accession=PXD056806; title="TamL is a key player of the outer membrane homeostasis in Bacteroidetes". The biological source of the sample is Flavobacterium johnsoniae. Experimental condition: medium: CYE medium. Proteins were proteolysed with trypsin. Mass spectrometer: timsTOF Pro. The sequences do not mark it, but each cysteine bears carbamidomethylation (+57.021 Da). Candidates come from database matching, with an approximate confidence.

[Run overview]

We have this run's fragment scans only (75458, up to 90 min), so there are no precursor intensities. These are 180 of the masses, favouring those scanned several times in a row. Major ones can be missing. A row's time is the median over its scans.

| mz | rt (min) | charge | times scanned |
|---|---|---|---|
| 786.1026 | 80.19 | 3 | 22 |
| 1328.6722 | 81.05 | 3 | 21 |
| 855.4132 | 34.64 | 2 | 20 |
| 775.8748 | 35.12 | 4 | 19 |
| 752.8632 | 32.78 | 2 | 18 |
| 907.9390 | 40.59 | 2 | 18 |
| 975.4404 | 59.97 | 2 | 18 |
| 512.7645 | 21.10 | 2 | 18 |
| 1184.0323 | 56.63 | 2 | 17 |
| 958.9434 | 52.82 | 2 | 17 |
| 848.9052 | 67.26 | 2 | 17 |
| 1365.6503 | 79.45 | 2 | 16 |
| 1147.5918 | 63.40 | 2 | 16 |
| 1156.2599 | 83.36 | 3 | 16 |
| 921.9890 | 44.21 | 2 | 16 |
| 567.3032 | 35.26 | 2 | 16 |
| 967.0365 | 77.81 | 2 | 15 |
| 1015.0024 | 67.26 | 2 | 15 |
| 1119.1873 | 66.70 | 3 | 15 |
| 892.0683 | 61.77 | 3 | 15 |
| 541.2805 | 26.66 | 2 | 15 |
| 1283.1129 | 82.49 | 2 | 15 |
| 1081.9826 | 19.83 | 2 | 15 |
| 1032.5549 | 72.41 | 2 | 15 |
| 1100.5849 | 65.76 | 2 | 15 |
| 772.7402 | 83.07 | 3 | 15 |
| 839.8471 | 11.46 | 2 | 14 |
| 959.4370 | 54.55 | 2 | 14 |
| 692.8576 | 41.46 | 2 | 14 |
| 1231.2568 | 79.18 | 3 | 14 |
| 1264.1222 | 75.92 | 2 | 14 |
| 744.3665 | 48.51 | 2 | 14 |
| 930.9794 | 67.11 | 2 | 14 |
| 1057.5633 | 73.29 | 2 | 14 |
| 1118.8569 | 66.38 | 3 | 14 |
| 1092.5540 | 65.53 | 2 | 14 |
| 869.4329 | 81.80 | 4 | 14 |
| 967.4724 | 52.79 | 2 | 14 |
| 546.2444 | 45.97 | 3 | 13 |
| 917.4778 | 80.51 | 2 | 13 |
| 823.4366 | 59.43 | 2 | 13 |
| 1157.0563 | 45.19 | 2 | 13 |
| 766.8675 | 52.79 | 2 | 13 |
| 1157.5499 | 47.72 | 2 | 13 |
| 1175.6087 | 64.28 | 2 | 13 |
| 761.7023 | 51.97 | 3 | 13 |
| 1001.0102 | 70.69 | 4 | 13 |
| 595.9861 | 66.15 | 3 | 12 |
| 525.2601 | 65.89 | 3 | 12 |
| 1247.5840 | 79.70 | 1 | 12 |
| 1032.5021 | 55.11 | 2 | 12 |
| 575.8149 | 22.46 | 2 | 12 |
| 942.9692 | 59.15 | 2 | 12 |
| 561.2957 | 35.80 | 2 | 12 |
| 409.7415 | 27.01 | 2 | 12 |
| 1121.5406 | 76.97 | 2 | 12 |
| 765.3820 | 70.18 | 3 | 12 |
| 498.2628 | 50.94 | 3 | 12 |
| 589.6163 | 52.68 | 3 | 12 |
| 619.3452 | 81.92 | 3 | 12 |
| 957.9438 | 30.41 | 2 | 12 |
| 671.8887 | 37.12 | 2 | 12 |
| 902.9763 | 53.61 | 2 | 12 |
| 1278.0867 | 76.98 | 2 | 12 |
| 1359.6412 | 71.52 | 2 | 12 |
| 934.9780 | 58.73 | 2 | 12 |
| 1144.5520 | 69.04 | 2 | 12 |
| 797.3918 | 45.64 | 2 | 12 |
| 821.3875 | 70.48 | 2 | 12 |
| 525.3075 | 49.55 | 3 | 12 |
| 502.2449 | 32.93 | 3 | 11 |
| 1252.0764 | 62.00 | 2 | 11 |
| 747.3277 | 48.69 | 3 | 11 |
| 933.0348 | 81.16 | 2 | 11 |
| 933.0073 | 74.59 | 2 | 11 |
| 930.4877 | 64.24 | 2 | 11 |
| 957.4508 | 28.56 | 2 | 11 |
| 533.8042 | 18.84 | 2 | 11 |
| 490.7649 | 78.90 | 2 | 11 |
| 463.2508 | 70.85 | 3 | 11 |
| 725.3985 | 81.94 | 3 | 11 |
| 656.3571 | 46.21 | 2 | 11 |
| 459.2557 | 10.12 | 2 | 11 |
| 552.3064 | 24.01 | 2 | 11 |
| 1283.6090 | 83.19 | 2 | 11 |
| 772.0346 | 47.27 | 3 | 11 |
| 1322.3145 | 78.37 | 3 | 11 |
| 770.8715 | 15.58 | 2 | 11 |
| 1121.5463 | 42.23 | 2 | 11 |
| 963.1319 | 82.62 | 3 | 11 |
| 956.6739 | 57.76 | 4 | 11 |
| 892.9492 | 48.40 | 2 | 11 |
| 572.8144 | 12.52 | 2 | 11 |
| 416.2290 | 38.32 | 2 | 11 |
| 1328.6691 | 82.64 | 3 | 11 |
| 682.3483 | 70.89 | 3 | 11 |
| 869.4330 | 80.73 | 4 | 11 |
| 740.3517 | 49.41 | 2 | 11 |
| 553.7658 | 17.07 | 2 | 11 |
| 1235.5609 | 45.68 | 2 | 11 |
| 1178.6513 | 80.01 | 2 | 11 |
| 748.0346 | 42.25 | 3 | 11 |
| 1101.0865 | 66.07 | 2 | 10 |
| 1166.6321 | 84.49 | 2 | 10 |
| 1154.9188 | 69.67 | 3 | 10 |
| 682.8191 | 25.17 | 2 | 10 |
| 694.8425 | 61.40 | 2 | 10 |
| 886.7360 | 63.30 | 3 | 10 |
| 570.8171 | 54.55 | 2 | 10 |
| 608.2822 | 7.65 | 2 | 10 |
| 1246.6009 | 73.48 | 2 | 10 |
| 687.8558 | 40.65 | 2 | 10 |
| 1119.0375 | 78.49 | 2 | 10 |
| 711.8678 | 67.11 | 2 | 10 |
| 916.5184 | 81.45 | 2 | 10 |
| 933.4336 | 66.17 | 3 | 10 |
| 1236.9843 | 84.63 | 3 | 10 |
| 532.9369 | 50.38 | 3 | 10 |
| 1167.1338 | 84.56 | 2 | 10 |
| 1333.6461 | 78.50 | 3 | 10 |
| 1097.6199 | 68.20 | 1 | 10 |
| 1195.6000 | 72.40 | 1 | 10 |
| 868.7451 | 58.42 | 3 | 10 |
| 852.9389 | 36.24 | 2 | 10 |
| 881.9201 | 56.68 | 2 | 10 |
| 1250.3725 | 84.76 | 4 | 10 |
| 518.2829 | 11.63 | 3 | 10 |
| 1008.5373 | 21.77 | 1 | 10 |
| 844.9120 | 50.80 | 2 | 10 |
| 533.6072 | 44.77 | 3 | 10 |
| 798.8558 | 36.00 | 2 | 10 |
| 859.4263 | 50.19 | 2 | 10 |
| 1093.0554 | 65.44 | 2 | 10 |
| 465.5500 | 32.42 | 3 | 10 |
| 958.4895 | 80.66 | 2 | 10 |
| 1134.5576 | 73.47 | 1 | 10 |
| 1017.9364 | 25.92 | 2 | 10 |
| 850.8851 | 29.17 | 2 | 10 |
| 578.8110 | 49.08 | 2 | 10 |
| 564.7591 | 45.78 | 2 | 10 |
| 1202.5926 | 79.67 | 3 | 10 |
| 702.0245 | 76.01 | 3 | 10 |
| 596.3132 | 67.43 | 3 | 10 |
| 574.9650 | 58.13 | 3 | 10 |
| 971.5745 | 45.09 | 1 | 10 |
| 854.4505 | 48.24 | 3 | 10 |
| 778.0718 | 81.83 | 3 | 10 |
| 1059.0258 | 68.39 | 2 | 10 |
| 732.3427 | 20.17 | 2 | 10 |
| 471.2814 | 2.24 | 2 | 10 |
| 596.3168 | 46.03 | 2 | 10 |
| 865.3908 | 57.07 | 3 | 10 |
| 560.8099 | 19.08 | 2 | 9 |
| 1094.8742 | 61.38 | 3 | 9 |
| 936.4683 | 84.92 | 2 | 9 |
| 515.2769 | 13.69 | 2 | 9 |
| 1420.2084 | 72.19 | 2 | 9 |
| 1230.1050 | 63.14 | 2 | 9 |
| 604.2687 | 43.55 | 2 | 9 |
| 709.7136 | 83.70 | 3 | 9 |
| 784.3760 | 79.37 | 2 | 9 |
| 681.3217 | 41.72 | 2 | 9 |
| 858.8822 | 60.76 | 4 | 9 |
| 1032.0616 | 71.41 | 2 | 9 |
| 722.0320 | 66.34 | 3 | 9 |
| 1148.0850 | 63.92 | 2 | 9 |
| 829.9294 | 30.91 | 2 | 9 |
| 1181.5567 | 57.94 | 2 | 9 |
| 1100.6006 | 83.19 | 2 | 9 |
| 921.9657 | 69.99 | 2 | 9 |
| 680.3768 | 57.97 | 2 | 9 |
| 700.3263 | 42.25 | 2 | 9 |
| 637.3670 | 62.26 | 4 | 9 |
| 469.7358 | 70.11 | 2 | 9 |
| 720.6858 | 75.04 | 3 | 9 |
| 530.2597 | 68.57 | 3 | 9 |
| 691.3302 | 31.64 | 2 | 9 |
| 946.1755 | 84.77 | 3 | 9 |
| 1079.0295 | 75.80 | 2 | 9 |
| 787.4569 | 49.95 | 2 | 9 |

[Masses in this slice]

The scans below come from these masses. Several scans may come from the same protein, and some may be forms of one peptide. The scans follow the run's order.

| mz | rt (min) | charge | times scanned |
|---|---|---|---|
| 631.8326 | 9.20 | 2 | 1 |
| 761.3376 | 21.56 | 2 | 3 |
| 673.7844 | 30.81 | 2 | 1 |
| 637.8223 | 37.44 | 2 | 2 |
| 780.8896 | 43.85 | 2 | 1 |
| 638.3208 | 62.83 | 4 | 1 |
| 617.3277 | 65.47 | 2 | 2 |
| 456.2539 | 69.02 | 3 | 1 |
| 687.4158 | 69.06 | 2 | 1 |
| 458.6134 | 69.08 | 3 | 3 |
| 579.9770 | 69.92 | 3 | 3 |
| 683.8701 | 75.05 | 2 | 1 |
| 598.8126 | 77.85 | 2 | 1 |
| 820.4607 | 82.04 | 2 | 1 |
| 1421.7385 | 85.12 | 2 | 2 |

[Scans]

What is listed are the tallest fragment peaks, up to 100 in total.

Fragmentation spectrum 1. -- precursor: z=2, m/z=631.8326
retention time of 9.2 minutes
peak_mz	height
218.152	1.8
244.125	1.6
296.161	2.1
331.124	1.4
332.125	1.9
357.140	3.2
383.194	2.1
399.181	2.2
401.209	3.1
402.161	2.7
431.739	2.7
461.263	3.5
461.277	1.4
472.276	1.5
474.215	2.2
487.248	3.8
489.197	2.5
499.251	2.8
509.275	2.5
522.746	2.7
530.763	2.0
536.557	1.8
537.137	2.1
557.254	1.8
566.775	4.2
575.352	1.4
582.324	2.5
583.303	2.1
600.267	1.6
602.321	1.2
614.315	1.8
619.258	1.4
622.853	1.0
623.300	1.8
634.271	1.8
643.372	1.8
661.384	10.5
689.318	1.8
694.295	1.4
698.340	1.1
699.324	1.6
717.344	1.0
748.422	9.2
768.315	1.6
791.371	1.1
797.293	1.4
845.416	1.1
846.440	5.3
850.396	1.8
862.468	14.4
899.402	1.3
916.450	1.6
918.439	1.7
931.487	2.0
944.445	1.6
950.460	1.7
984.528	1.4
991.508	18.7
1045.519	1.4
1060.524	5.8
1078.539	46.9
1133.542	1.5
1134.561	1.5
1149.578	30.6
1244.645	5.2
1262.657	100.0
Leading candidate: IASENSSIDKAK, confident, 99%
Protein: ATP-binding cassette, subfamily F, uup (SAMN05444388_102577, A0A1M5JKT1)
Peaks accounted for:
218.152 y2+
331.124 SEN internal
383.194 b4-H2O+
401.209 b4+
402.161 ASEN internal
431.739 y8++
461.277 y4+
487.248 y9-H2O++
530.763 y10-H2O++
566.775 y11-NH3++
643.372 y6-H2O+
661.384 y6+
689.318 b7+
748.422 y7+
862.468 y8+
899.402 b9-H2O+
991.508 y9+
1045.519 b10+
1060.524 y10-H2O+
1078.539 y10+
1149.578 y11+
1262.657 precursor+

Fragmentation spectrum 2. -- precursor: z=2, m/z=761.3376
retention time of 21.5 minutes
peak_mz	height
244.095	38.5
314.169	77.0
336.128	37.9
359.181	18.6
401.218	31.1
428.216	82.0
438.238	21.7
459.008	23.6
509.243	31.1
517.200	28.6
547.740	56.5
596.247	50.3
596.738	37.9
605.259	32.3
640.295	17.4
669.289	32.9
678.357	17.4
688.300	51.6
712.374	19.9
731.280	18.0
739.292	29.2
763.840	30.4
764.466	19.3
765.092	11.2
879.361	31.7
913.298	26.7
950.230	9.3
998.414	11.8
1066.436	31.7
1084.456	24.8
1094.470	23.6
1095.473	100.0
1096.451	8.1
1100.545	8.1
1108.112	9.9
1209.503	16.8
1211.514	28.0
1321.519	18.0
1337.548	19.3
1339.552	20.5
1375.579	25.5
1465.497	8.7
Leading candidate: ALENPDDEEAYQK, confident, 99%
Protein: ATP-binding cassette, subfamily F, uup (SAMN05444388_102577, A0A1M5JKT1)
Peaks accounted for:
314.169 b3+
428.216 b4+
438.238 y3+
547.740 y9++
596.247 y10-NH3++
640.295 b6+
669.289 y11++
1066.436 b10-H2O+
1084.456 b10+
1094.470 y9+
1337.548 y11+
1375.579 b12+

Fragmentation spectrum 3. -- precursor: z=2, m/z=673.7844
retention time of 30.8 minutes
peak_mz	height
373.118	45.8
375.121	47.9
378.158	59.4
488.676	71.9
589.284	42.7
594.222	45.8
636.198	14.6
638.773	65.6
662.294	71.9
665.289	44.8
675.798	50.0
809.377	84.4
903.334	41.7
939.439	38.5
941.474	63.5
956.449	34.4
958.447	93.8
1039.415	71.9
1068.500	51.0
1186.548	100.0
Leading candidate: CTEFGYDGNGVK, probable, 90%
Protein: N5-carboxyaminoimidazole ribonucleotide synthase (purK, A0A1J7BXD3)
Peaks accounted for:
373.118 b3-H2O+
589.284 y6+
809.377 y8+
939.439 y9-NH3+
956.449 y9+
1186.548 y11+

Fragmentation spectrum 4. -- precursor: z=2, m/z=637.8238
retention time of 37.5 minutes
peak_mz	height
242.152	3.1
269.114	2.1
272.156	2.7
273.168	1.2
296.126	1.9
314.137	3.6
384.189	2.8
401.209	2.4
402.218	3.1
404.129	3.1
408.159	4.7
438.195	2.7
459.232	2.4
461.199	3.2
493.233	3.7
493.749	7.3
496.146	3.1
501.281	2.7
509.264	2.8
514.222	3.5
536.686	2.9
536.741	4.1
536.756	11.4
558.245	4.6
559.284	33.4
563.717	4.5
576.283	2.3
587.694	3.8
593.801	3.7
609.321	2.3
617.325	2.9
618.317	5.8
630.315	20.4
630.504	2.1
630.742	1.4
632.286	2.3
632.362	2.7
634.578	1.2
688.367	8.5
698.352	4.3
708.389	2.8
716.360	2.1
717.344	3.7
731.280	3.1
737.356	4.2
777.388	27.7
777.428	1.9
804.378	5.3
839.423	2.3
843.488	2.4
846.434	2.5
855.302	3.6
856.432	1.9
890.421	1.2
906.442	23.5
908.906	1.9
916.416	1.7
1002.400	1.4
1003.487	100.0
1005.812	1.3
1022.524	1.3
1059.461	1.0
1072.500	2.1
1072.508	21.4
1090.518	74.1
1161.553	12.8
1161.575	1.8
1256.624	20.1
Leading candidate: LASPEFAGTPER, confident, 99%
Protein: Candidate alpha-glycosidase Glycoside hydrolase family 13 (Fjoh_2593, A5FGP4)
Peaks accounted for:
272.156 b3+
296.126 SPE-H2O internal
314.137 SPE internal
384.189 y3-NH3+
401.209 y3+
493.233 y9-H2O++
536.756 y10-H2O++
559.284 y5+
630.315 y6+
688.367 a7+
698.352 b7-H2O+
716.360 b7+
777.388 y7+
856.432 b9-H2O+
906.442 y8+
1003.487 y9+
1072.508 y10-H2O+
1090.518 y10+
1161.553 y11+

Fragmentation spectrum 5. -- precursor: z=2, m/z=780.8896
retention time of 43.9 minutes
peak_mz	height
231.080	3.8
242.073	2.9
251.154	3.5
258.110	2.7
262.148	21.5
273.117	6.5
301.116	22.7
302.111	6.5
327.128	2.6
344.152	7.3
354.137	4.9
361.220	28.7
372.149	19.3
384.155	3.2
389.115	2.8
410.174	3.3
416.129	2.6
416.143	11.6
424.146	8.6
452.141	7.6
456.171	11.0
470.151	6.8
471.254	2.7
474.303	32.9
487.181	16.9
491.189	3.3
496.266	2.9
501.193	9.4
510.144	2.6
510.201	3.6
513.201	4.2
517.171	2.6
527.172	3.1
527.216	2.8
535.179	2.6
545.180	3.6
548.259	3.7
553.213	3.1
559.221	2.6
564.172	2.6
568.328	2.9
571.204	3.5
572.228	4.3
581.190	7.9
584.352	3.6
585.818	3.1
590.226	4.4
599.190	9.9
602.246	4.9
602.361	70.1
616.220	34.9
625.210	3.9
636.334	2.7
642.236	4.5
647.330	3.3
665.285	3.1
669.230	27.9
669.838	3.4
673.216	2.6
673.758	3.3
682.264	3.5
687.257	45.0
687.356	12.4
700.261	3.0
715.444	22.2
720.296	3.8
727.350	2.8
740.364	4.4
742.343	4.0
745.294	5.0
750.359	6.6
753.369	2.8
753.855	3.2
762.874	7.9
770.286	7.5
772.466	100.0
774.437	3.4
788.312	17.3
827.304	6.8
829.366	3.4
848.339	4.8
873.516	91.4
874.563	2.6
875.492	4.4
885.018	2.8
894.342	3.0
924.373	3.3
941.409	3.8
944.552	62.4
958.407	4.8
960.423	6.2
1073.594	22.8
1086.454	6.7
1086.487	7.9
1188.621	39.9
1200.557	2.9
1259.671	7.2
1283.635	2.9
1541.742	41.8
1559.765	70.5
Leading candidate: no confident match
Part of the spectrum fits: ADNADEATGIQIVSR [z=2] - b3+ 301.116, y3+ 361.220, b4+ 372.149, y4+ 474.303, b5+ 487.181, y5+ 602.361, b6+ 616.220, b7+ 687.257, y6+ 715.444, y7+ 772.466, y8+ 873.516, y9+ 944.552, b10+ 958.407, y10+ 1073.594, y11+ 1188.621

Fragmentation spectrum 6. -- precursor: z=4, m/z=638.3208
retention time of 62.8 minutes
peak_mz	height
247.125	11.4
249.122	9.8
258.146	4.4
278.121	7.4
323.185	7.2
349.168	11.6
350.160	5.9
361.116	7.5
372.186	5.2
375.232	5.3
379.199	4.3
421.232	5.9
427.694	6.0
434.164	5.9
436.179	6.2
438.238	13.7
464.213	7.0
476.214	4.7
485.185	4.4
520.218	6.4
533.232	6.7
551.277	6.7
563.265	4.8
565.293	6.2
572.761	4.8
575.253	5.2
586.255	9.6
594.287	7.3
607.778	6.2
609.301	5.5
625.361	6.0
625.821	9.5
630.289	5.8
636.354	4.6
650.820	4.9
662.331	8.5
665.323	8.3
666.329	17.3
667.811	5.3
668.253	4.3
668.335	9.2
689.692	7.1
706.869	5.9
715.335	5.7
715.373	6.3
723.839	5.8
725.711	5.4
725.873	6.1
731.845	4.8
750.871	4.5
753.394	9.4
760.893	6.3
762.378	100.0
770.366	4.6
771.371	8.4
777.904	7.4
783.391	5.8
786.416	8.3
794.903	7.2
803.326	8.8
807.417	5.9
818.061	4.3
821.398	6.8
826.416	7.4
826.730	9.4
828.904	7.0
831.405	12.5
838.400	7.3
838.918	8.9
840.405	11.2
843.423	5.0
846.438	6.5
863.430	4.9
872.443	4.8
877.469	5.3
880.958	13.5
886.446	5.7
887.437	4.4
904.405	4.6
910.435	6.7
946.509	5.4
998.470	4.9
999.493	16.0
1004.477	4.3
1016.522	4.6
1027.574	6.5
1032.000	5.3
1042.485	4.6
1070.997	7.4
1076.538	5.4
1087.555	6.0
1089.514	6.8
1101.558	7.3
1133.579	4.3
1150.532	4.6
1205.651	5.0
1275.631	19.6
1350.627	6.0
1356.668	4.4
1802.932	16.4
Leading candidate: VNYGVRPDGTKDFPELPAGFDQK, probable, 90%
Protein: Candidate alpha-glycosidase Glycoside hydrolase family 13 (Fjoh_2593, A5FGP4)
Peaks accounted for:
258.146 y2-NH3+
372.186 y3-H2O+
438.238 y8++
551.277 y10++
565.293 PELPAG internal
594.287 y5+
665.323 y6+
762.378 y7+
786.416 b7+
838.400 b15++
886.446 b16-NH3++
1042.485 b10-NH3+
1087.555 y20++
1101.558 y10+
1275.631 precursor++

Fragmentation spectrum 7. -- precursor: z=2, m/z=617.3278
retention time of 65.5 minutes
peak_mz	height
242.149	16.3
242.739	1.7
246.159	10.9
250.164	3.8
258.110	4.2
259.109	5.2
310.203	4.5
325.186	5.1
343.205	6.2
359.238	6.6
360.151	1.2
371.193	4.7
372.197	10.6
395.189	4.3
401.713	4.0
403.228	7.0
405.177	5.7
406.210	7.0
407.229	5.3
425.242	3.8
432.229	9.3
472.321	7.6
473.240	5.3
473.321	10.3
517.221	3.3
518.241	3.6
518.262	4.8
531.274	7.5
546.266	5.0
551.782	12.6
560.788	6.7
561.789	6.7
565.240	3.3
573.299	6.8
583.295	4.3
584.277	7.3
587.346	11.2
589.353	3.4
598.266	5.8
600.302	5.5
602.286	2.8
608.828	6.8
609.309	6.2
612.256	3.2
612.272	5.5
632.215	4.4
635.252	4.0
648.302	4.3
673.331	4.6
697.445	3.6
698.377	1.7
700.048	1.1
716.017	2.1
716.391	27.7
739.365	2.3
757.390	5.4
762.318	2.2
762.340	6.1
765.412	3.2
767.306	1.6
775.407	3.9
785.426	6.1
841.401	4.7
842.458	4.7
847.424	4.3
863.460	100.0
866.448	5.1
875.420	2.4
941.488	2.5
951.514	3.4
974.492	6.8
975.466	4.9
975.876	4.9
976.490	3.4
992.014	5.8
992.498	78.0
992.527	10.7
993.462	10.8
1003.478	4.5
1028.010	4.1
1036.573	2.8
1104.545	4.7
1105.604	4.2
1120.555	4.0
Leading candidate: LQEFEDLIAR, confident, 99%
Protein: Candidate alpha-glycosidase Glycoside hydrolase family 13 (Fjoh_2593, A5FGP4)
Peaks accounted for:
242.149 b2+
246.159 y2+
359.238 y3+
371.193 b3+
405.177 QEF internal
432.229 y7++
472.321 y4+
518.262 b4+
551.782 y9-H2O++
560.788 y9++
587.346 y5+
698.377 y6-H2O+
716.391 y6+
762.340 b6+
863.460 y7+
875.420 b7+
974.492 y8-H2O+
975.466 y8-NH3+
992.498 y8+
1120.555 y9+

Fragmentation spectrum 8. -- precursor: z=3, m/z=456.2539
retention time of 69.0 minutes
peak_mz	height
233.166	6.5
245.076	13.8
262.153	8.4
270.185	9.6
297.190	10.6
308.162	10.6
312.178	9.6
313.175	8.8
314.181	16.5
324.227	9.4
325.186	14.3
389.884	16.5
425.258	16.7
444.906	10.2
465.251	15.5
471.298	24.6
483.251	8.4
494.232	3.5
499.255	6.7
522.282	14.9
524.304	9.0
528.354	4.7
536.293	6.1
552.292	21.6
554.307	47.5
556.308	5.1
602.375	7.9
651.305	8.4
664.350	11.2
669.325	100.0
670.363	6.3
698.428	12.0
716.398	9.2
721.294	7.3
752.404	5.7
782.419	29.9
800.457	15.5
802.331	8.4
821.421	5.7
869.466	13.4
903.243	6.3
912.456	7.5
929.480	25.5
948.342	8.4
Leading candidate: NPILFIDEIHR, confident, 99%
Protein: Replication-associated recombination protein A (SAMN05444388_103400, A0A1M5LAJ1)
Peaks accounted for:
245.076 DE internal
297.190 a3+
308.162 b3-NH3+
312.178 y2+
324.227 PIL internal
325.186 b3+
425.258 y3+
465.251 y7++
471.298 PILF internal
536.293 y4-H2O+
554.307 y4+
669.325 y5+
698.428 b6+
782.419 y6+
912.456 y7-NH3+
929.480 y7+

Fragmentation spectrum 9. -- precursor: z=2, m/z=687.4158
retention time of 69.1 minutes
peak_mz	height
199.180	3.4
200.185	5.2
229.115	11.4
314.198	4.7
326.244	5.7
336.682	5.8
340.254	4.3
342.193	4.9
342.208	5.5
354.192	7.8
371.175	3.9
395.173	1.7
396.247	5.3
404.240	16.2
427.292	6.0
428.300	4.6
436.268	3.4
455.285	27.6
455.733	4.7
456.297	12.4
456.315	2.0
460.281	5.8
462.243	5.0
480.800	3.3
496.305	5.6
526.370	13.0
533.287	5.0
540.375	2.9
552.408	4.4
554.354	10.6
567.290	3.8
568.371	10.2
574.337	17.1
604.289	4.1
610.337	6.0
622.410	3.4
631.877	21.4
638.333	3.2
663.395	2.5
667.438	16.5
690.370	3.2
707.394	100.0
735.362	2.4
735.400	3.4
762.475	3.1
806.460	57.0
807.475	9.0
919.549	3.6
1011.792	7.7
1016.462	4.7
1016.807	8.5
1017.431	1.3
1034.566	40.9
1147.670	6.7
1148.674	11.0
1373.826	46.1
Leading candidate: LLIDIVPNHIAR, likely, 70%; else LIIDIVPNHIAR, unlikely, 25%
Protein: Candidate alpha-glycosidase Glycoside hydrolase family 13 (Fjoh_2593, A5FGP4)
Peaks accounted for, taking the likeliest candidate:
199.180 a2+
340.254 b3+
342.208 y3-NH3+
427.292 a4+
455.285 b4+
460.281 y8++
462.243 PNHI internal
496.305 y4+
540.375 a5+
568.371 b5+
574.337 y10++
610.337 y5+
667.438 b6+
690.370 y6-NH3+
707.394 y6+
806.460 y7+
919.549 y8+
1034.566 y9+
1147.670 y10+
1373.826 precursor+

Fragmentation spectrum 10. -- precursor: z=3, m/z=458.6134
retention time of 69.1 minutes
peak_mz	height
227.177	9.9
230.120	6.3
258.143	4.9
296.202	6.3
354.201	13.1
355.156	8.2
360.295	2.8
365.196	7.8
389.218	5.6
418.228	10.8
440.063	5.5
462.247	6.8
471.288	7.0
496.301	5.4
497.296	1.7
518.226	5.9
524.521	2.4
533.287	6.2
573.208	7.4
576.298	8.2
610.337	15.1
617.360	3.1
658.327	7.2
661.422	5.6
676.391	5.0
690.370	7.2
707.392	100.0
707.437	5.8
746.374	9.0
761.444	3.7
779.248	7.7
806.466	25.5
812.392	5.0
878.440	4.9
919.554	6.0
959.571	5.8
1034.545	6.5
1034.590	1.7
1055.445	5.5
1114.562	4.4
Leading candidate: LLIDIVPNHIAR, likely, 70%; else LIIDIVPNHIAR, unlikely, 25%
Protein: Candidate alpha-glycosidase Glycoside hydrolase family 13 (Fjoh_2593, A5FGP4)
Peaks accounted for, taking the likeliest candidate:
227.177 b2+
354.201 y6++
365.196 NHI internal
462.247 PNHI internal
496.301 y4+
533.287 PNHIA internal
610.337 y5+
690.370 y6-NH3+
707.392 y6+
806.466 y7+
919.554 y8+
1034.590 y9+

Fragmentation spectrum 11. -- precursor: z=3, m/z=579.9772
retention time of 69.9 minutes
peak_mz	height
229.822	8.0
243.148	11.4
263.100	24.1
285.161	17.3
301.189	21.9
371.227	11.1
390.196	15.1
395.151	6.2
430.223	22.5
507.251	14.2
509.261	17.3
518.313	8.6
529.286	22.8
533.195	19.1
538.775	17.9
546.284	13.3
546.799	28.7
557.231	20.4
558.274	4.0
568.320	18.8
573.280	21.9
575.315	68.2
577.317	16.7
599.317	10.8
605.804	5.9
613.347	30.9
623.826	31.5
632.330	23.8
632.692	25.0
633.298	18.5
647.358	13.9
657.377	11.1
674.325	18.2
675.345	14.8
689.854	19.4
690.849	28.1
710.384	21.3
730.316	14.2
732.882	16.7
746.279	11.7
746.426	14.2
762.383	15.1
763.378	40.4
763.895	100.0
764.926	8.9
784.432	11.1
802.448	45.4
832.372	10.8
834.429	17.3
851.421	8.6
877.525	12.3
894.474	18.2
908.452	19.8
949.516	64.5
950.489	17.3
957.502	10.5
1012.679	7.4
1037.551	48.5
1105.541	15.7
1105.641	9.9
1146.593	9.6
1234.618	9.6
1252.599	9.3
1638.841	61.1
Leading candidate: VLFDNISFGINKDQK, confident, 99%
Protein: ATP-binding cassette, subfamily F, uup (SAMN05444388_102577, A0A1M5JKT1)
Peaks accounted for:
390.196 y3+
509.261 y13+++
575.315 y10++
623.826 y11-NH3++
632.330 y5+
689.854 y12++
763.378 y13++
784.432 y7-H2O+
802.448 y7+
949.516 y8+
1638.841 y14+

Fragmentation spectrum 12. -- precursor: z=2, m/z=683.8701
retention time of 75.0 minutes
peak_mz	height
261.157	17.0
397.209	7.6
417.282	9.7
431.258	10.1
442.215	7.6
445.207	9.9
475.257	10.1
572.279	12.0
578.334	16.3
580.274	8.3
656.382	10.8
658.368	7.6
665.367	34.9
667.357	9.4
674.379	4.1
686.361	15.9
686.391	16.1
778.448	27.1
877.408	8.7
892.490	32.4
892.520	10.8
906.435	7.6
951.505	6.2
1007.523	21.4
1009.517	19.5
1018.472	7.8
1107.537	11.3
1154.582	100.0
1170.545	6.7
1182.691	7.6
Leading candidate: VLFDNISFGINK, confident, 99%
Protein: ATP-binding cassette, subfamily F, uup (SAMN05444388_102577, A0A1M5JKT1)
Peaks accounted for:
261.157 y2+
431.258 y4+
475.257 b4+
572.279 b5-NH3+
578.334 y5+
665.367 y6+
778.448 y7+
892.490 y8+
1007.523 y9+
1154.582 y10+

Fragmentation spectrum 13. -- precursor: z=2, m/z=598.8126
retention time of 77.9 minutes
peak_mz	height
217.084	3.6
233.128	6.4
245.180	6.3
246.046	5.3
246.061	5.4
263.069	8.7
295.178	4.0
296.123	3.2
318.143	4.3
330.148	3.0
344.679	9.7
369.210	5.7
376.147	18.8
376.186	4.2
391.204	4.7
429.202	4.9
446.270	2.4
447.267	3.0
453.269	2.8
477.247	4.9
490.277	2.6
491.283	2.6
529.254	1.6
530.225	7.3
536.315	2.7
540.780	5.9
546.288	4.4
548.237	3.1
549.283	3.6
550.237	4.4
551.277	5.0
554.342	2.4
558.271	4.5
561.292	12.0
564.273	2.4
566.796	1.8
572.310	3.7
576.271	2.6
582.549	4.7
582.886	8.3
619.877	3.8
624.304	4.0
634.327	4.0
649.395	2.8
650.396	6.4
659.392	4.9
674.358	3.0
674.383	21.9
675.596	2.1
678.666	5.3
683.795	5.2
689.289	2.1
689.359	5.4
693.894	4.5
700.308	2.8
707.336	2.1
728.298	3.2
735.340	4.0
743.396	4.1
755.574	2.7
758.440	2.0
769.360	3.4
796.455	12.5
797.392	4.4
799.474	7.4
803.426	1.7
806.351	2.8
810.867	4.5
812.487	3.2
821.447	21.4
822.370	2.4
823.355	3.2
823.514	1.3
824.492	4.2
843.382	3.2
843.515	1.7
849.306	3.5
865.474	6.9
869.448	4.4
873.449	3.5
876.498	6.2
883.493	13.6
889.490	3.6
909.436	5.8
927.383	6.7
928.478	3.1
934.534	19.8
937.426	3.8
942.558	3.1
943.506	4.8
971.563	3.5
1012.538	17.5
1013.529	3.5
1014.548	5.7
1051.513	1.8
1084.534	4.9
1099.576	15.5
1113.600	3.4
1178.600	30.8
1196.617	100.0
Leading candidate: PSESFIFELK, probable, 90%
Protein: Candidate alpha-glycosidase Glycoside hydrolase family 13 (Fjoh_2593, A5FGP4)
Peaks accounted for:
296.123 b3-H2O+
530.225 b5-H2O+
536.315 y4+
548.237 b5+
649.395 y5+
796.455 y6+
865.474 y7-H2O+
883.493 y7+
909.436 a8+
937.426 b8+
1012.538 y8+
1099.576 y9+
1196.617 precursor+

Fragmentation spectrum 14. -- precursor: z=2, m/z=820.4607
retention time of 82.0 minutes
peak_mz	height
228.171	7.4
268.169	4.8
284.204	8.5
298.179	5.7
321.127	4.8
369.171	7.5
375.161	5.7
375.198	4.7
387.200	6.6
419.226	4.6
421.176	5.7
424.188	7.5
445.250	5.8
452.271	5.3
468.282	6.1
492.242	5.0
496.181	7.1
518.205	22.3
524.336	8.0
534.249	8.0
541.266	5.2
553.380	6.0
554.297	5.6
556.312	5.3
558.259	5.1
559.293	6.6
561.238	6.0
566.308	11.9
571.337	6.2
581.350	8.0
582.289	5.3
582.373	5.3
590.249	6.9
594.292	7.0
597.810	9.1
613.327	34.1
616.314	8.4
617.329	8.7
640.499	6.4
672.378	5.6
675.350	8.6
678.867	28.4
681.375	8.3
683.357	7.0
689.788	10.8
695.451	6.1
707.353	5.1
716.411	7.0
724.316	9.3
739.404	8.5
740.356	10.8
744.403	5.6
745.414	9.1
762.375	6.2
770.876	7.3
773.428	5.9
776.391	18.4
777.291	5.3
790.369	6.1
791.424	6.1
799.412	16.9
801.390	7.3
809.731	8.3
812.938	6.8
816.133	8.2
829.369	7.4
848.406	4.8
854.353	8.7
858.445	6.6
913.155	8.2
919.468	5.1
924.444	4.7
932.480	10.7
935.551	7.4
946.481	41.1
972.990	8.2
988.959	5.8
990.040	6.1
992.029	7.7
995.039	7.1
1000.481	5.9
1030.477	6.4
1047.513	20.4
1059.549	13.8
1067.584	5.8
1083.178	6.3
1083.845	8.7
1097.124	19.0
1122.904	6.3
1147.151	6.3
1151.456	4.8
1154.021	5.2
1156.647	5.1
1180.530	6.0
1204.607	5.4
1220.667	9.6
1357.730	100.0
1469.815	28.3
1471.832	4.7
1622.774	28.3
Leading candidate: GIIPSLIFWGPPGTGK, confident, 99%
Protein: Replication-associated recombination protein A (SAMN05444388_103400, A0A1M5LAJ1)
Peaks accounted for:
468.282 b5+
556.312 y6+
613.327 y7+
678.867 y13++
799.412 y8+
946.481 y9+
1059.549 y10+
1469.815 y14+

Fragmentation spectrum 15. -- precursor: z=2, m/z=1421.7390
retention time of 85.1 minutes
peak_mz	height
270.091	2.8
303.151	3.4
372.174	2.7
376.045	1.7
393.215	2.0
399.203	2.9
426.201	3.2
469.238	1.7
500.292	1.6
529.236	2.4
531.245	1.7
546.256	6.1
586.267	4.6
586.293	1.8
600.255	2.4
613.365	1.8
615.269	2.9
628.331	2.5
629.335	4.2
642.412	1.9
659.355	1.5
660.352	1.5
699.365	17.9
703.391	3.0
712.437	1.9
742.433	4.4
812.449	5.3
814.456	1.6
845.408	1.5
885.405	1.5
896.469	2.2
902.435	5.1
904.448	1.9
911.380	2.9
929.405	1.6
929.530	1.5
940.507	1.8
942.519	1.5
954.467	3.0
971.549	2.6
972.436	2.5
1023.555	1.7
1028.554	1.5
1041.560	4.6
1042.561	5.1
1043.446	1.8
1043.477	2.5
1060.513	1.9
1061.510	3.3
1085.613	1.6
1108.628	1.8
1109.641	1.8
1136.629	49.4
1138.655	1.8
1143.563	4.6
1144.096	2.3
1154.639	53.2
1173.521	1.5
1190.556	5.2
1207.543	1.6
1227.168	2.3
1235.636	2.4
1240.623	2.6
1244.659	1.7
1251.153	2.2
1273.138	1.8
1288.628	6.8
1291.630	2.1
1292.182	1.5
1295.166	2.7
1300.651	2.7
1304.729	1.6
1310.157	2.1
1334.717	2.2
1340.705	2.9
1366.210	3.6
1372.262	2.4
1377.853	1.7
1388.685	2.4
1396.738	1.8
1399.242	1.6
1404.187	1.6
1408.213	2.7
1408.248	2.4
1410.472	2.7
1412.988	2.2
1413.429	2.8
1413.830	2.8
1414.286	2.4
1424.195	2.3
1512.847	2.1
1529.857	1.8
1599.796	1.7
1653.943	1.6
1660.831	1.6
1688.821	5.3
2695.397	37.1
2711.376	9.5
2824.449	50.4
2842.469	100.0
Leading candidate: not identified

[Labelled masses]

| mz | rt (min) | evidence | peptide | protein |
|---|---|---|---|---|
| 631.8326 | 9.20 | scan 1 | IASENSSIDKAK | ATP-binding cassette, subfamily F, uup (A0A1M5JKT1) |
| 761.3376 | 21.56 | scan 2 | ALENPDDEEAYQK | ATP-binding cassette, subfamily F, uup (A0A1M5JKT1) |
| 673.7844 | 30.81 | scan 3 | CTEFGYDGNGVK | purK |
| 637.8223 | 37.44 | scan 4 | LASPEFAGTPER | Candidate alpha-glycosidase Glycoside hydrolase family 13 (A5FGP4) |
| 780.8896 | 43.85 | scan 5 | unknown | - |
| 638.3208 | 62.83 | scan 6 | VNYGVRPDGTKDFPELPAGFDQK | Candidate alpha-glycosidase Glycoside hydrolase family 13 (A5FGP4) |
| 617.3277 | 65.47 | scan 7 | LQEFEDLIAR | Candidate alpha-glycosidase Glycoside hydrolase family 13 (A5FGP4) |
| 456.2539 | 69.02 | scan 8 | NPILFIDEIHR | Replication-associated recombination protein A (A0A1M5LAJ1) |
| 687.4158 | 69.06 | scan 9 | LLIDIVPNHIAR (I or L uncertain) | Candidate alpha-glycosidase Glycoside hydrolase family 13 (A5FGP4) |
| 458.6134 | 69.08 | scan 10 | LLIDIVPNHIAR (I or L uncertain) | Candidate alpha-glycosidase Glycoside hydrolase family 13 (A5FGP4) |
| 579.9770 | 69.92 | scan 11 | VLFDNISFGINKDQK | ATP-binding cassette, subfamily F, uup (A0A1M5JKT1) |
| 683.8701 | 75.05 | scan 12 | VLFDNISFGINK | ATP-binding cassette, subfamily F, uup (A0A1M5JKT1) |
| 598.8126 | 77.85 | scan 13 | PSESFIFELK | Candidate alpha-glycosidase Glycoside hydrolase family 13 (A5FGP4) |
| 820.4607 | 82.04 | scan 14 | GIIPSLIFWGPPGTGK | Replication-associated recombination protein A (A0A1M5LAJ1) |
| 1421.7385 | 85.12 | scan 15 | unknown | - |

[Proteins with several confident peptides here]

- Scans 1, 2, 11 and 12: 4 peptides of ATP-binding cassette, subfamily F, uup (SAMN05444388_102577, A0A1M5JKT1). These scans cover residues 17-31, 104-116 and 244-255 of its 620 residues.
- Scans 4, 6, 7, 9, 10 and 13: 5 peptides of Candidate alpha-glycosidase Glycoside hydrolase family 13 (Fjoh_2593, A5FGP4). These scans cover residues 131-140, 148-159, 246-268, 404-415 and 600-609 of its 610 residues.
- Scans 8 and 14: 2 peptides of Replication-associated recombination protein A (SAMN05444388_103400, A0A1M5LAJ1). These scans cover residues 37-52 and 98-108 of its 425 residues.